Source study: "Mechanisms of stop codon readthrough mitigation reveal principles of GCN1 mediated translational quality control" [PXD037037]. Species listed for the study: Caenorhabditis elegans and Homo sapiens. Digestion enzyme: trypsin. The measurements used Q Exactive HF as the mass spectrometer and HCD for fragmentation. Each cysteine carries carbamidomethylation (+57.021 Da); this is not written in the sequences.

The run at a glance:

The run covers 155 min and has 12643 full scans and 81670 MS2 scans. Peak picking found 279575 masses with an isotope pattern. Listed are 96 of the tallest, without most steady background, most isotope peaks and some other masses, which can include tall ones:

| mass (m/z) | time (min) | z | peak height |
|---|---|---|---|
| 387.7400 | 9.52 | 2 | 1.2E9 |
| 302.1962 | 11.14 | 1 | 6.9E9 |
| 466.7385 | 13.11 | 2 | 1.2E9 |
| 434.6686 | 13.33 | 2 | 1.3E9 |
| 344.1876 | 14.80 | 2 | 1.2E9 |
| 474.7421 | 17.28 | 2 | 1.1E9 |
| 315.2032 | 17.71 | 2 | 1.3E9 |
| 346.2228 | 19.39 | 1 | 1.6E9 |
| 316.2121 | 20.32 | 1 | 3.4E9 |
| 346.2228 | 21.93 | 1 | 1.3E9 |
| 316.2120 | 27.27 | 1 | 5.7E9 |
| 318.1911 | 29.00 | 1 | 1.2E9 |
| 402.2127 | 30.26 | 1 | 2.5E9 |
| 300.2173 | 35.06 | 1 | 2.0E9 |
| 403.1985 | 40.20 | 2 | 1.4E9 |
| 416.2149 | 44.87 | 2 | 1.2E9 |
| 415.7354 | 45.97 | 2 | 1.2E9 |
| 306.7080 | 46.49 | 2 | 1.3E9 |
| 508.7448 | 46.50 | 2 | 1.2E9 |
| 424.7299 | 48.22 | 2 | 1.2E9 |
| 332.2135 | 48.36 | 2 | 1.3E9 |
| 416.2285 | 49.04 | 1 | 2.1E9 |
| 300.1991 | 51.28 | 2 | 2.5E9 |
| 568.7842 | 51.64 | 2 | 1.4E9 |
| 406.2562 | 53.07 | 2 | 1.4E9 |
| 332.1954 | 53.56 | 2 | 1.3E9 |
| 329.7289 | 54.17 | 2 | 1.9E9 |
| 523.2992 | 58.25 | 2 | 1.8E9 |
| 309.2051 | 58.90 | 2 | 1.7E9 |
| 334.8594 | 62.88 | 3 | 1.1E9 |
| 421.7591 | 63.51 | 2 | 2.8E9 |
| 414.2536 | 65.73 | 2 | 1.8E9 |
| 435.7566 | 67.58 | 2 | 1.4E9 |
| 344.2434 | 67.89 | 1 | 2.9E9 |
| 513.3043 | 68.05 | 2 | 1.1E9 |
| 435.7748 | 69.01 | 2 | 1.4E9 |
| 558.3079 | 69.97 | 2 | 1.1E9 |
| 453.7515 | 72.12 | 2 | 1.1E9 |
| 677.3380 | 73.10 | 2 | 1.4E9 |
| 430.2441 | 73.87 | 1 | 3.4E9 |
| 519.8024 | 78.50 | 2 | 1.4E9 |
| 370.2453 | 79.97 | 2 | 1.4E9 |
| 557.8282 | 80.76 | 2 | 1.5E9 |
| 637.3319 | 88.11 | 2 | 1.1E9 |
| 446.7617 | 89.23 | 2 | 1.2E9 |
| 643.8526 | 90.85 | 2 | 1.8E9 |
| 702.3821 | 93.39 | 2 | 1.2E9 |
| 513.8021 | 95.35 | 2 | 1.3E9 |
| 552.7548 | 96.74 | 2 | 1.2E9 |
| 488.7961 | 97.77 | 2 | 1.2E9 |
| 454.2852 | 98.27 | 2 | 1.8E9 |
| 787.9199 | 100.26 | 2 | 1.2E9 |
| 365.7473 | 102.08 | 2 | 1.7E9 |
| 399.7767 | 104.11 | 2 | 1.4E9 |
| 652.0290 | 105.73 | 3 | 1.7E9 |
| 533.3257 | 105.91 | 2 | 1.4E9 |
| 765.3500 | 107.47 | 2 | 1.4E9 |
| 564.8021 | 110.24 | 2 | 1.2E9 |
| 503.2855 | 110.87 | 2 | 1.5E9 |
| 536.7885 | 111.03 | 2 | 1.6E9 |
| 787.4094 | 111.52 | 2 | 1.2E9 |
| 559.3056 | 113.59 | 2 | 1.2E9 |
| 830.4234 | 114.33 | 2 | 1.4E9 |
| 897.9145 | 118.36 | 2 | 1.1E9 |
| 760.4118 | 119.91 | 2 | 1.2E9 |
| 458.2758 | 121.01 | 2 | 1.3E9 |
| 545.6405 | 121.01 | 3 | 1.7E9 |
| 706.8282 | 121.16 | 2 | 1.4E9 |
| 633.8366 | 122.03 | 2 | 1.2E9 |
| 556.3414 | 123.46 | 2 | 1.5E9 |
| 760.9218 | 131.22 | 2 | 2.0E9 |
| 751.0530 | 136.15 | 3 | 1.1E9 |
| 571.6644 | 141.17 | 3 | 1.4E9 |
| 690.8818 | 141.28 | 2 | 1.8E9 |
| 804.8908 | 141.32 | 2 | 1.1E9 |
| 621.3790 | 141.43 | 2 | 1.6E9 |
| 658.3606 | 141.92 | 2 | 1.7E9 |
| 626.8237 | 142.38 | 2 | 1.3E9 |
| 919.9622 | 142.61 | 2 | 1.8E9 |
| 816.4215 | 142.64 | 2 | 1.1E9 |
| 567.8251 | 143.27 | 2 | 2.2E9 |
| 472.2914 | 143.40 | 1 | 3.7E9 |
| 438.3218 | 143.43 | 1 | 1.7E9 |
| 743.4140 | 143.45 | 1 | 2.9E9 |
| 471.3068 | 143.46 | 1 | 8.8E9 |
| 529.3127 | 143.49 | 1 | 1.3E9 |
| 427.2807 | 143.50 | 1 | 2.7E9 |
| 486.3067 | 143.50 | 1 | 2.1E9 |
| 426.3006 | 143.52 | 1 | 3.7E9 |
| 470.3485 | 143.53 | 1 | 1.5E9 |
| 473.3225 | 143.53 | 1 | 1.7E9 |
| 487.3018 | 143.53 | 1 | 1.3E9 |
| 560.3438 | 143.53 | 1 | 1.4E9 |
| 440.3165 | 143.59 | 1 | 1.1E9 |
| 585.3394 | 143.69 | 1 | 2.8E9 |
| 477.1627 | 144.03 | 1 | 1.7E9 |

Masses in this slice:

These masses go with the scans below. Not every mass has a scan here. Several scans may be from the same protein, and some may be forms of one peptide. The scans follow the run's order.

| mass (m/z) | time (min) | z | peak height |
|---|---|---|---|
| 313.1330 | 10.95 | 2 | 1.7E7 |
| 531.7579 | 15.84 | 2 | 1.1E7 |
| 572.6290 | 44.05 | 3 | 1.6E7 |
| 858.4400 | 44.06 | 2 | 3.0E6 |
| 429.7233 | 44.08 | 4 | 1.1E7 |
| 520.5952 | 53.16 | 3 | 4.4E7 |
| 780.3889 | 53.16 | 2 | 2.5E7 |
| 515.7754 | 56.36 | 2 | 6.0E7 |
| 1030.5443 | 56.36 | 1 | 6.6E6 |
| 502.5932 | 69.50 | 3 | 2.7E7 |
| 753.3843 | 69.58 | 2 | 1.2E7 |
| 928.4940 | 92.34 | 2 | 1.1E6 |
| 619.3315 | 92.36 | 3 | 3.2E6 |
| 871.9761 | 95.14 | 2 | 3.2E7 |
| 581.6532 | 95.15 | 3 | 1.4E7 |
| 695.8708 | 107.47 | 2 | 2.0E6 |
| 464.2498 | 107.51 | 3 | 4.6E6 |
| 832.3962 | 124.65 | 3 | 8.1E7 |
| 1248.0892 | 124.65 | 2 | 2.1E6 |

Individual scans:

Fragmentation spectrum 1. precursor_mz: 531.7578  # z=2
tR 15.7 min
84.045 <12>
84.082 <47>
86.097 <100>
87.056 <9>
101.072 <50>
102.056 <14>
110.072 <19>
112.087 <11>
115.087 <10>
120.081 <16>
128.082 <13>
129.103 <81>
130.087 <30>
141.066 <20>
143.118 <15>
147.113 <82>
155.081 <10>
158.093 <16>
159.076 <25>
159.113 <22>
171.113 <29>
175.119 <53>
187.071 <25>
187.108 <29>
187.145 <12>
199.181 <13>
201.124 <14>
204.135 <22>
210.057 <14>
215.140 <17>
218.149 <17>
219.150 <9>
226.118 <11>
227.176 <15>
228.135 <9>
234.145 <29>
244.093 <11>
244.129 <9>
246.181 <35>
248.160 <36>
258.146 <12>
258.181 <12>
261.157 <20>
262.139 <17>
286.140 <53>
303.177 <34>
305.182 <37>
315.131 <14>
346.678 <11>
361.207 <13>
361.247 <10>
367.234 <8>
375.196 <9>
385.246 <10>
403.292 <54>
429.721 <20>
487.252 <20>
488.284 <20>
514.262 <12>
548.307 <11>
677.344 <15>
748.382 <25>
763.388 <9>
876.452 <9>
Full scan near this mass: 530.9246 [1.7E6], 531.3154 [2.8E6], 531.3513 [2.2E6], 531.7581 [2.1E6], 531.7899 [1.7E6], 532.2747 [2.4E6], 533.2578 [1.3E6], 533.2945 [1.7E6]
Ions assigned: 84.045 Imm-E-H2O, 84.082 Imm-K-NH3, 86.097 Imm-L/I, 87.056 Imm-N, 101.072 Imm-Q, 102.056 Imm-E, 129.103 y1-H2O, 130.087 y1-NH3, 147.113 y1, 159.076 a2, 187.071 b2, 234.145 y2, 315.131 b3, 429.721 y8-H2O++, 548.307 y5, 677.344 y6, 748.382 y7, 876.452 y8
Peptide: ADQAENSLSK - 0.99
Source protein: Myosin-4 (unc-54, P02566)

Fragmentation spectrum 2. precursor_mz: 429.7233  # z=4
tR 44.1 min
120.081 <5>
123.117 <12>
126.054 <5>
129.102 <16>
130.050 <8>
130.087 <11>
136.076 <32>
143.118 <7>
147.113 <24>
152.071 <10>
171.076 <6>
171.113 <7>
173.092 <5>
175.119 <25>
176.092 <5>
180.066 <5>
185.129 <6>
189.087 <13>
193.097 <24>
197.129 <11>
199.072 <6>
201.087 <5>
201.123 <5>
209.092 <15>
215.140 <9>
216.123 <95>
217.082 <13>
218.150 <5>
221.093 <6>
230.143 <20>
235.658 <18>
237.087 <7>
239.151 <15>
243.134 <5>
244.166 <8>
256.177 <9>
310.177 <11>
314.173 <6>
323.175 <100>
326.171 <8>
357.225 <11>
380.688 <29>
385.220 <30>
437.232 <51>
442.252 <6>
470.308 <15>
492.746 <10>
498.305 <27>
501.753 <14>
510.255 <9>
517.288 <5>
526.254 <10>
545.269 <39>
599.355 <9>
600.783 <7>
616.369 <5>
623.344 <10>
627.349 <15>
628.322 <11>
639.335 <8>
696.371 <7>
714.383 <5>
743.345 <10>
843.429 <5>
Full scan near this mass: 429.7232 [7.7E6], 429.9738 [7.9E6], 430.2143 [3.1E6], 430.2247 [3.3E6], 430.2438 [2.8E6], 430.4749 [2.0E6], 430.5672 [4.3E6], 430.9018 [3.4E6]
Ions assigned: 175.119 y1, 189.087 int(ES-CO), 199.072 int(ES-H2O), 215.140 int(EL-CO), 217.082 int(ES), 230.143 y3++, 239.151 b2-NH3, 243.134 int(EL), 256.177 b2, 323.175 y5++, 357.225 a3, 380.688 y6++, 385.220 b3, 437.232 y7++, 442.252 y3-NH3, 470.308 a4, 492.746 y8-H2O++, 498.305 b4, 501.753 y8++, 545.269 y9++, 599.355 a5, 600.783 y10-H2O++, 627.349 b5, 628.322 y5-NH3, 696.371 b6-H2O, 714.383 b6, 743.345 y6-NH3, 843.429 b7
Peptide: VRELESELDGEQRR - 0.99
Source protein: Myosin-4 (unc-54, P02566)

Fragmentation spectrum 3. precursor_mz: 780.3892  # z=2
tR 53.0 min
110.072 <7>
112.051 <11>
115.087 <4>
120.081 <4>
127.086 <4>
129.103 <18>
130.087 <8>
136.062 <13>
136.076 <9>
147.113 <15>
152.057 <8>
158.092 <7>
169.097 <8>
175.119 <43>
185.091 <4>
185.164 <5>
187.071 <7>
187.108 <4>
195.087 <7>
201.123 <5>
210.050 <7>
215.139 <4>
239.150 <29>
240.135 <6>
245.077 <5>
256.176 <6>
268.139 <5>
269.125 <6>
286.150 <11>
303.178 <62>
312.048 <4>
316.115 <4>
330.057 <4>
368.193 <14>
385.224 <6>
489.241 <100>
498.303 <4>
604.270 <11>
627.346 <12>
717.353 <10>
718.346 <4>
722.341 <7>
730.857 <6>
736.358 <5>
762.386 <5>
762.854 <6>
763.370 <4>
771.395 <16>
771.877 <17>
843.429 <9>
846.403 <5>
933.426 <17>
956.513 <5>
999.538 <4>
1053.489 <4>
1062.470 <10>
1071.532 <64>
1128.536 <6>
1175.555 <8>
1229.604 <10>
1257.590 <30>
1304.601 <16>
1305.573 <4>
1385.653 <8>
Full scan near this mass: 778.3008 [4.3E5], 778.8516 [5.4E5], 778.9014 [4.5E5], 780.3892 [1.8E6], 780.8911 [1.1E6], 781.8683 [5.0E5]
Compared with scan 2, the neutral mass is about 156.10 Da lighter. Recurring here: scan 2's b2, b3, b4, b5, b7 and y1.
Ions assigned: 158.092 y1-NH3, 175.119 y1, 187.071 int(GE), 239.150 b2-NH3, 256.176 b2, 286.150 y2-NH3, 303.178 y2, 368.193 b3-NH3, 385.224 b3, 489.241 y4, 498.303 b4, 604.270 y5, 627.346 b5, 717.353 y6, 722.341 y12-NH3++, 730.857 y12++, 771.877 precursor-NH3++, 843.429 b7, 846.403 y7, 933.426 y8, 956.513 b8, 1062.470 y9, 1071.532 b9, 1175.555 y10, 1229.604 a11, 1257.590 b11, 1304.601 y11, 1385.653 b12
Peptide: VRELESELDGEQR - 0.99
Source protein: Myosin-4 (unc-54, P02566)

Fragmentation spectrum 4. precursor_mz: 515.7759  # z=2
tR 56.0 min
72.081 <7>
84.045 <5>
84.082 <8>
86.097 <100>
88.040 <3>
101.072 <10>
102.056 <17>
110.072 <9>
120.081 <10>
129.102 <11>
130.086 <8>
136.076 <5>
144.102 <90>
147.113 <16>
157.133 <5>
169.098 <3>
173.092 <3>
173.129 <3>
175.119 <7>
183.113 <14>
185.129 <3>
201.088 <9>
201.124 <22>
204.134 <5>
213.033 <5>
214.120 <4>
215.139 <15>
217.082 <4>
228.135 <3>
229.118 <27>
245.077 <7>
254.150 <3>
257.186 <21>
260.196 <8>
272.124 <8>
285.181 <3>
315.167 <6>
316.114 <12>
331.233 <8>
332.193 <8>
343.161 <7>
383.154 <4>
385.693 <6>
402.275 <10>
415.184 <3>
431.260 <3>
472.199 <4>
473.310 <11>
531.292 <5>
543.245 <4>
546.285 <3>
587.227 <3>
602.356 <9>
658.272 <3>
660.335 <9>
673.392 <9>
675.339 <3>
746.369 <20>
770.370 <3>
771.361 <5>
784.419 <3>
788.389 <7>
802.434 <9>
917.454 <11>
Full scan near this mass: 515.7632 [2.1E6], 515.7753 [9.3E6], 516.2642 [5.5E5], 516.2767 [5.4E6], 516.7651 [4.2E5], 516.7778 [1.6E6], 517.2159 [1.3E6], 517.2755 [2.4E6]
Ions assigned: 84.045 Imm-E-H2O, 84.082 Imm-K-NH3, 86.097 Imm-L/I, 88.040 Imm-D, 102.056 Imm-E, 129.102 y1-H2O, 130.086 y1-NH3, 147.113 y1, 201.124 a2, 214.120 int(AAA), 229.118 b2, 260.196 y2, 272.124 int(AEA), 316.114 int(DEA), 331.233 y3, 343.161 int(AEAA), 402.275 y4, 473.310 y5, 602.356 y6, 673.392 y7, 771.361 b8, 784.419 y8-H2O, 802.434 y8, 917.454 y9
Peptide: LDEAEAAALK - 0.99
Source protein: Myosin-4 (unc-54, P02566)

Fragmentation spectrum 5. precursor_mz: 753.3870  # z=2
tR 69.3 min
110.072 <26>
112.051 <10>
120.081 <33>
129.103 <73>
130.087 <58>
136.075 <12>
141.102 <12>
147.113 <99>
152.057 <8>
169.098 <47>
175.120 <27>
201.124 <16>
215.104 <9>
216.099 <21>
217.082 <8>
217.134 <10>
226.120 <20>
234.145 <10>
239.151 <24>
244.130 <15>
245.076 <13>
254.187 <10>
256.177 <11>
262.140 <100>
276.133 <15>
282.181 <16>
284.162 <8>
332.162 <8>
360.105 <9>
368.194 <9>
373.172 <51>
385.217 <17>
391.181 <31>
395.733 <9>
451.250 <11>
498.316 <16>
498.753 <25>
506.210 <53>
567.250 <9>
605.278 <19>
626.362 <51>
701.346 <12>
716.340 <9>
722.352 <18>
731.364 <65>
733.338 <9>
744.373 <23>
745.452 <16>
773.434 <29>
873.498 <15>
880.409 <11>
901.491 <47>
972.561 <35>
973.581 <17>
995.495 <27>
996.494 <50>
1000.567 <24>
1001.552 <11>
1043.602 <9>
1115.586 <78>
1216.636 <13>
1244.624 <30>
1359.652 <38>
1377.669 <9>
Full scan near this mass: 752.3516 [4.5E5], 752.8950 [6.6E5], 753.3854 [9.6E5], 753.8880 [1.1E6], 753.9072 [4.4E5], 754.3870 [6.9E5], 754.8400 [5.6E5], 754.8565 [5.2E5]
Ions assigned: 120.081 Imm-F, 129.103 y1-H2O, 130.087 y1-NH3, 147.113 y1, 215.104 int(VD), 217.082 int(DE-CO), 239.151 b2-NH3, 244.130 y2-H2O, 245.076 int(DE), 256.177 b2, 262.140 y2, 276.133 int(QF), 360.105 int(DED), 368.194 b3-NH3, 373.172 y3-H2O, 385.217 b3, 391.181 y3, 451.250 b7++, 506.210 y4, 605.278 y5, 626.362 b5, 733.338 y6, 744.373 precursor-H2O++, 773.434 b6, 873.498 a7, 880.409 y7, 901.491 b7, 972.561 a8, 1000.567 b8, 1115.586 b9, 1216.636 a10, 1244.624 b10, 1359.652 b11
Peptide: VRELQFQVDEDK - 0.99
Source protein: Myosin-4 (unc-54, P02566)

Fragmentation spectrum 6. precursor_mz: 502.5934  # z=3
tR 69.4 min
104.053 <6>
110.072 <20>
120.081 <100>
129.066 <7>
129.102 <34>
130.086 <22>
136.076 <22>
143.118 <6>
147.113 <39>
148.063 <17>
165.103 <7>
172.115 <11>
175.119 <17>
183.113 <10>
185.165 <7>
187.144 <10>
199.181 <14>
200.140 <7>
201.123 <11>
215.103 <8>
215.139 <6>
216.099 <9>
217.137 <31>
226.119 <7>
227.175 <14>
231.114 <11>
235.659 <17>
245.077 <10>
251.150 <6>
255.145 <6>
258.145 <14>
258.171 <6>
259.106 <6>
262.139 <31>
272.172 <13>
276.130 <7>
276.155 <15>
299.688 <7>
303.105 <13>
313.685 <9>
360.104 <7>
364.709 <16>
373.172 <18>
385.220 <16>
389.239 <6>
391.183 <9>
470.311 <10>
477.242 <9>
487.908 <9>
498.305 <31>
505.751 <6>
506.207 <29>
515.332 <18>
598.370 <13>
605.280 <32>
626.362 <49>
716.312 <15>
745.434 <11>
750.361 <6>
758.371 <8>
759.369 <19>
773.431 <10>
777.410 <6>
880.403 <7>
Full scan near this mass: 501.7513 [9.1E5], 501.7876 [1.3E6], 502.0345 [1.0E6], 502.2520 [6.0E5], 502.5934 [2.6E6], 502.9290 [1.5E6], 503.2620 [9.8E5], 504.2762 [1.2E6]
Same neutral mass as scan 5, in a different charge state and at about the same time. Recurring here: that scan's b5, b6, y1, y2, y3, y4, y5 and y7.
Ions assigned: 120.081 b2-NH3++, 129.102 y1-H2O, 130.086 y1-NH3, 147.113 y1, 215.103 int(VD), 245.077 int(DE), 262.139 y2, 313.685 b5++, 360.104 int(DED), 373.172 y3-H2O, 385.220 b3, 391.183 y3, 470.311 a4, 498.305 b4, 506.207 y4, 598.370 a5, 605.280 y5, 626.362 b5, 716.312 y6-NH3, 745.434 a6, 773.431 b6, 880.403 y7
Peptide: VRELQFQVDEDK - 0.99
Source protein: Myosin-4 (unc-54, P02566)

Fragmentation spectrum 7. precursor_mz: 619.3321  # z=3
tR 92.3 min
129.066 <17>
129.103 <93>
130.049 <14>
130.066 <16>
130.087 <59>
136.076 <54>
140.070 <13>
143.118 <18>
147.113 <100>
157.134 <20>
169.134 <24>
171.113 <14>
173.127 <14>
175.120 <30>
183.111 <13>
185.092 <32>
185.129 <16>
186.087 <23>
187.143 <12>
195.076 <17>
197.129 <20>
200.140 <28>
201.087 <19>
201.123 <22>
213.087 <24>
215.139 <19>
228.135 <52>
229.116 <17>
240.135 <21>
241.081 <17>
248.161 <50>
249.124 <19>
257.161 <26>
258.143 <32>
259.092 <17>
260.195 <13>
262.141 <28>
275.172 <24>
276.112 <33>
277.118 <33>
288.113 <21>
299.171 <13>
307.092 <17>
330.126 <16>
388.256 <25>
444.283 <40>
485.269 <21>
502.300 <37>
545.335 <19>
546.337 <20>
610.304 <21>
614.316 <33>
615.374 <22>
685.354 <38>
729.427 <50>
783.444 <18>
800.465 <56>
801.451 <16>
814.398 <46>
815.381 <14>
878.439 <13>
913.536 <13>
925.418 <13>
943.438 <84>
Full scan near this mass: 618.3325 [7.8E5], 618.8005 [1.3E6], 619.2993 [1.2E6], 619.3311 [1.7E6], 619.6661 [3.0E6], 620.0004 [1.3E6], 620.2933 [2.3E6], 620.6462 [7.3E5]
Ions assigned: 129.103 y1-H2O, 130.087 y1-NH3, 147.113 y1, 157.134 int(LA-CO), 185.129 int(LA), 186.087 int(AN), 200.140 int(QV-CO), 201.087 int(EA), 228.135 int(QV), 240.135 b2-NH3, 241.081 int(EE-H2O), 257.161 b2, 258.143 y2-NH3, 259.092 int(EE), 275.172 y2, 299.171 int(LAN), 388.256 y3, 485.269 b4, 502.300 y4, 614.316 b5, 685.354 b6, 729.427 y6, 783.444 y7-NH3, 800.465 y7, 814.398 b7, 943.438 b8
Peptide: KQVEEAEELANLNLQK - 0.99
Source protein: Myosin-4 (unc-54, P02566)

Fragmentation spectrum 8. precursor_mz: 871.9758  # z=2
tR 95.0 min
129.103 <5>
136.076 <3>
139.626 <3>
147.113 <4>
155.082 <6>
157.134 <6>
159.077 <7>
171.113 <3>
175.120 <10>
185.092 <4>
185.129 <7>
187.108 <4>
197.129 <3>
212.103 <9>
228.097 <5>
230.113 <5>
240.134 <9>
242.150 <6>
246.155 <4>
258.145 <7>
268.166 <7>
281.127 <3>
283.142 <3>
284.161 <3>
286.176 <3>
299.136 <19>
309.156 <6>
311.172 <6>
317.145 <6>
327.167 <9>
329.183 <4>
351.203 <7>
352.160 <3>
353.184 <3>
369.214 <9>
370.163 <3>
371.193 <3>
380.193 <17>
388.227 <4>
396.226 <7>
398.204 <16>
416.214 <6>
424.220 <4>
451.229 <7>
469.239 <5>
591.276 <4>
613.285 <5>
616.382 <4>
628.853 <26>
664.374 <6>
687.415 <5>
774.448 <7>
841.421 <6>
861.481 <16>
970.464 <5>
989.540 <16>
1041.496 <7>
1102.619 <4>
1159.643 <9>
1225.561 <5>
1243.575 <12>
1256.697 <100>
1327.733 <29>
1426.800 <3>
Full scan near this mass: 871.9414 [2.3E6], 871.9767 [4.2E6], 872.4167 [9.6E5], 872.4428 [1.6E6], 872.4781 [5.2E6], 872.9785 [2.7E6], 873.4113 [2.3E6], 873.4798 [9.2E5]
Ions assigned: 155.082 int(PG), 159.077 b2, 171.113 int(VA), 175.120 y1, 187.108 int(SV), 212.103 b3-H2O, 230.113 b3, 240.134 int(ASV-H2O), 242.150 int(LQ), 258.145 int(ASV), 268.166 int(VAP), 299.136 b4-H2O, 311.172 int(LQS-H2O), 317.145 b4, 329.183 int(LQS), 396.226 int(PGLQ), 398.204 b5-H2O, 416.214 b5, 469.239 b6-H2O, 616.382 y6, 628.853 y13++, 664.374 y14++, 687.415 y7, 774.448 y8, 861.481 y9, 989.540 y10, 1102.619 y11, 1159.643 y12, 1256.697 y13, 1327.733 y14, 1426.800 y15
Peptide: ASASVAPGLQSSASAAVIR - 0.99
Source protein: Myosin-4 (unc-54, P02566)

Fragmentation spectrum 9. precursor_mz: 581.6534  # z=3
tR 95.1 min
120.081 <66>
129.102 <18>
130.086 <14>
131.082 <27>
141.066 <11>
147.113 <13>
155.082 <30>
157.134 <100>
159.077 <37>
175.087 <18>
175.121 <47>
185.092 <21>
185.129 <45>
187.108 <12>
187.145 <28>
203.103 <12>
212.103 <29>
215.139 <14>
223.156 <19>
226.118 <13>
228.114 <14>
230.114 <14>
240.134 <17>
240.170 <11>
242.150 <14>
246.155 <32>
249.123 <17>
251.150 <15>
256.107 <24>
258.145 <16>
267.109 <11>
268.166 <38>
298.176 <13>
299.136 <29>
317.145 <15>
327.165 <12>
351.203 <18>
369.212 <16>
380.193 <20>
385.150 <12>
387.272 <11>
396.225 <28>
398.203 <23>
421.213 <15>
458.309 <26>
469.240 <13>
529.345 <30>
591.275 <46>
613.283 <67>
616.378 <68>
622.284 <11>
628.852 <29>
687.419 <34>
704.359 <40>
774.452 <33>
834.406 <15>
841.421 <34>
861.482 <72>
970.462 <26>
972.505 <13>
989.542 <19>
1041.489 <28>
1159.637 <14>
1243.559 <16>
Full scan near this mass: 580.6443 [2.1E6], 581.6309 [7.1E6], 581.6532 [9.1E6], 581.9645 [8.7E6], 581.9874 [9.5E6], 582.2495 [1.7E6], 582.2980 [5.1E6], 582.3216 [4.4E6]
Same neutral mass as scan 8, in a different charge state and at about the same time. Shared peaks include that scan's y1, y6, y7, y8, y9, y10, y12 and y13++.
Ions assigned: 131.082 a2, 141.066 b2-H2O, 159.077 b2, 175.121 y1, 212.103 b3-H2O, 226.118 int(APG), 230.114 b3, 240.134 int(ASV-H2O), 242.150 int(AAV), 258.145 int(ASV), 268.166 int(VAP), 299.136 b4-H2O, 317.145 b4, 387.272 y3, 396.225 int(PGLQ), 398.203 b5-H2O, 458.309 y4, 469.240 b6-H2O, 529.345 y5, 616.378 y6, 628.852 y13++, 687.419 y7, 774.452 y8, 861.482 y9, 972.505 y10-NH3, 989.542 y10, 1159.637 y12
Peptide: ASASVAPGLQSSASAAVIR - 0.99
Source protein: Myosin-4 (unc-54, P02566)

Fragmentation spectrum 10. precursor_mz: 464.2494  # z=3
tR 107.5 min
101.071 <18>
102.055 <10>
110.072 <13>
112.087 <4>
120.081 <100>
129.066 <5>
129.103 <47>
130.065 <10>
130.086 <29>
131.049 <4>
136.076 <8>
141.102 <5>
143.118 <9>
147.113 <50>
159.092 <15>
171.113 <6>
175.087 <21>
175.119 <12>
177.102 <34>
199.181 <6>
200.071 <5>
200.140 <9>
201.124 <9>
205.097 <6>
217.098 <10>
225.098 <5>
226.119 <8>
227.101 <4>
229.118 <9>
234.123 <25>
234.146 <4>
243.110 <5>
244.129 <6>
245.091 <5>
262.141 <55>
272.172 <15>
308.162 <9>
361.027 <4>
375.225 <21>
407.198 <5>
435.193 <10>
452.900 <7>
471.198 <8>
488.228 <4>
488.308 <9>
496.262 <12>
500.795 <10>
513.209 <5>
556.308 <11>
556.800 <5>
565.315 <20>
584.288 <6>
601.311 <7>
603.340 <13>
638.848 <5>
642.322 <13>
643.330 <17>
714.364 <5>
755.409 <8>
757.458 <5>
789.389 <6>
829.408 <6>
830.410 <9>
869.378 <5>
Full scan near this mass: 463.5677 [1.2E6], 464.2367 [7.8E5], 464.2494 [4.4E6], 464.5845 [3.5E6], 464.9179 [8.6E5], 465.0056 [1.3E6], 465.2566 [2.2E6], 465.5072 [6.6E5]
Ions assigned: 101.071 Imm-Q, 102.055 Imm-E, 112.087 Imm-R-NH3, 120.081 Imm-F, 129.103 y1-H2O, 130.086 y1-NH3, 147.113 y1, 201.124 int(DL-CO), 229.118 int(DL), 234.123 a2, 244.129 y2-H2O, 245.091 b2-NH3, 262.141 y2, 375.225 y3, 488.308 y4, 500.795 y8++, 556.308 b9-H2O++, 556.800 b9-NH3++, 603.340 y5, 638.848 y10++, 643.330 b5-NH3, 714.364 y6-NH3
Peptide: NFERLQDLIDK - 0.99
Source protein: Myosin-4 (unc-54, P02566)

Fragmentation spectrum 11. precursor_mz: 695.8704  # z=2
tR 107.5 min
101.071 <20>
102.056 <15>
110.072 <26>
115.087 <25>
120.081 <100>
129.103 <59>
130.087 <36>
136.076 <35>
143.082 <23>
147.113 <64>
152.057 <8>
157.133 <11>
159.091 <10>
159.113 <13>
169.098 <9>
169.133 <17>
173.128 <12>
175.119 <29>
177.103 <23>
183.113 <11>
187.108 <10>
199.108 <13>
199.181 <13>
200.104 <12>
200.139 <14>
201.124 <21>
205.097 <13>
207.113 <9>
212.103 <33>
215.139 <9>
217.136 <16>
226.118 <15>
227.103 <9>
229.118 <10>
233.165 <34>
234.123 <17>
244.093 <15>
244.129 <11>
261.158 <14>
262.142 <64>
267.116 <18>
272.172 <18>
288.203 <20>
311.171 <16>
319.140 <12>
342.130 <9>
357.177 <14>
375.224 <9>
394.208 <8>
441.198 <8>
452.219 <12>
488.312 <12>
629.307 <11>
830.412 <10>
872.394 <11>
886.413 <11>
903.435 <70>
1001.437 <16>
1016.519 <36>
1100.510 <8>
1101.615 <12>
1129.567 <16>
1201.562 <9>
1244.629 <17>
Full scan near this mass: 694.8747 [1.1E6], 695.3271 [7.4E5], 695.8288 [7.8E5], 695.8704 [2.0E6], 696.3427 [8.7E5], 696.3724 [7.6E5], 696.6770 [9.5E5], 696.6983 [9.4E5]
Same neutral mass as scan 10, in a different charge state and at about the same time. The peaks in common include scan 10's y1, y2, y3 and y4.
Ions assigned: 101.071 Imm-Q, 102.056 Imm-E, 120.081 Imm-F, 129.103 y1-H2O, 130.087 y1-NH3, 147.113 y1, 234.123 a2, 244.129 y2-H2O, 262.142 y2, 357.177 int(LQD), 375.224 y3, 452.219 b7++, 488.312 y4, 886.413 b7-NH3, 903.435 b7, 1016.519 b8, 1244.629 b10
Peptide: NFERLQDLIDK - 0.90
Source protein: Myosin-4 (unc-54, P02566)

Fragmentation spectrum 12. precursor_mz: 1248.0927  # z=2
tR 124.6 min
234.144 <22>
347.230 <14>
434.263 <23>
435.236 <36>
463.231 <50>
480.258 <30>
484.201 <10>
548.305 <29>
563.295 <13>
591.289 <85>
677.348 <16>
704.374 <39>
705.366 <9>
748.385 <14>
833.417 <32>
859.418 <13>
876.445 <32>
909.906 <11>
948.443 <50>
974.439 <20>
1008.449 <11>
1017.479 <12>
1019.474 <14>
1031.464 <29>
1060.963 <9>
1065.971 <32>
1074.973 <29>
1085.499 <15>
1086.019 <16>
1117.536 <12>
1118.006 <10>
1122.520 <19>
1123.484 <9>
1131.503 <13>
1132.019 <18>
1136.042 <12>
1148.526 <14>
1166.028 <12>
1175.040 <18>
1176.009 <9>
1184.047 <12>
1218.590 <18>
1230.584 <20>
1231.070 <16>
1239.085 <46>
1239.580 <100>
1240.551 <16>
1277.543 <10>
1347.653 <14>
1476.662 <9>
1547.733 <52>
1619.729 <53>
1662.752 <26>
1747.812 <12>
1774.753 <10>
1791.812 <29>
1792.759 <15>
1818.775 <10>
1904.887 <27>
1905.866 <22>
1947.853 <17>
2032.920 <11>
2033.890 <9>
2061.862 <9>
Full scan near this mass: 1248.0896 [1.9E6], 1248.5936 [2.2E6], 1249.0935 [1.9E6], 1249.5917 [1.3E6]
Relative to scan 1, the neutral mass is about 1432.67 Da heavier. The peaks in common include that scan's y2, y5, y6, y7 and y8. Shifted by that mass: that scan's b2 to 1619.729 (b14 here), b3 to 1747.812 (b15 here).
Ions assigned: 234.144 y2, 347.230 y3, 434.263 y4, 435.236 a4, 463.231 b4, 480.258 int(LTHQ), 548.305 y5, 563.295 a5, 591.289 b5, 677.348 y6, 704.374 b6, 748.385 y7, 833.417 b7, 859.418 y8-NH3, 876.445 y8, 909.906 b16++, 948.443 b8, 974.439 b17++, 1008.449 y18-NH3++, 1019.474 b9, 1031.464 b18++, 1065.971 b19-H2O++, 1074.973 b19++, 1085.499 y19++, 1122.520 b20-H2O++, 1131.503 b20++, 1136.042 y20++, 1148.526 b10, 1166.028 b21-H2O++, 1175.040 b21++, 1184.047 y21-NH3++, 1218.590 y11, 1239.085 precursor-H2O++, 1239.580 precursor-NH3++, 1347.653 y12, 1547.733 y14, 1619.729 b14, 1662.752 y15, 1747.812 b15, 1774.753 y16-NH3, 1791.812 y16, 1904.887 y17, 1947.853 b17, 2032.920 y18
Peptide: [-17.0265]-QLTHQLEDAEERADQAENSLSK - 0.99
Source protein: Myosin-4 (unc-54, P02566)

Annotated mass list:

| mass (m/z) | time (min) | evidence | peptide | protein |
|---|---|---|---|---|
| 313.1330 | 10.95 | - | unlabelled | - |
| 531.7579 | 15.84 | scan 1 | ADQAENSLSK | unc-54 |
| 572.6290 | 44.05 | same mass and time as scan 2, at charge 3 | VRELESELDGEQRR | unc-54 |
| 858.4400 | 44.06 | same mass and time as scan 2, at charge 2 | VRELESELDGEQRR | unc-54 |
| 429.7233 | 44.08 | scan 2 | VRELESELDGEQRR | unc-54 |
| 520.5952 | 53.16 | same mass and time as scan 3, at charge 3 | VRELESELDGEQR | unc-54 |
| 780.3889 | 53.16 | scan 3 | VRELESELDGEQR | unc-54 |
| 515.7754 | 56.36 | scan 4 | LDEAEAAALK | unc-54 |
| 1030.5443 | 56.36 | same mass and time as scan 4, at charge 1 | LDEAEAAALK | unc-54 |
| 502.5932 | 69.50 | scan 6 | VRELQFQVDEDK | unc-54 |
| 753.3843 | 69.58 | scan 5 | VRELQFQVDEDK | unc-54 |
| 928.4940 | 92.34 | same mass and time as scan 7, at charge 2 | KQVEEAEELANLNLQK | unc-54 |
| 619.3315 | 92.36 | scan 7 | KQVEEAEELANLNLQK | unc-54 |
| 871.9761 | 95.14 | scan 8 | ASASVAPGLQSSASAAVIR | unc-54 |
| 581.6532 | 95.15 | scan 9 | ASASVAPGLQSSASAAVIR | unc-54 |
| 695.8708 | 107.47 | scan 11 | NFERLQDLIDK | unc-54 |
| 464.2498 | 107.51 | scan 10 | NFERLQDLIDK | unc-54 |
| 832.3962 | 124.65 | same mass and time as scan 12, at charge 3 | [-17.0265]-QLTHQLEDAEERADQAENSLSK | unc-54 |
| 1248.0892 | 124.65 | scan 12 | [-17.0265]-QLTHQLEDAEERADQAENSLSK | unc-54 |

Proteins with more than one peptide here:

- Scans 1, 2, 3, 4, 5, 6, 7, 8, 9, 10, 11 and 12: 9 peptides of Myosin-4 (unc-54, P02566). These scans cover residues 1806-1815, 1828-1841, 1856-1867, 1869-1879, 1889-1904, 1907-1928 and 1935-1953 of its 1963 residues.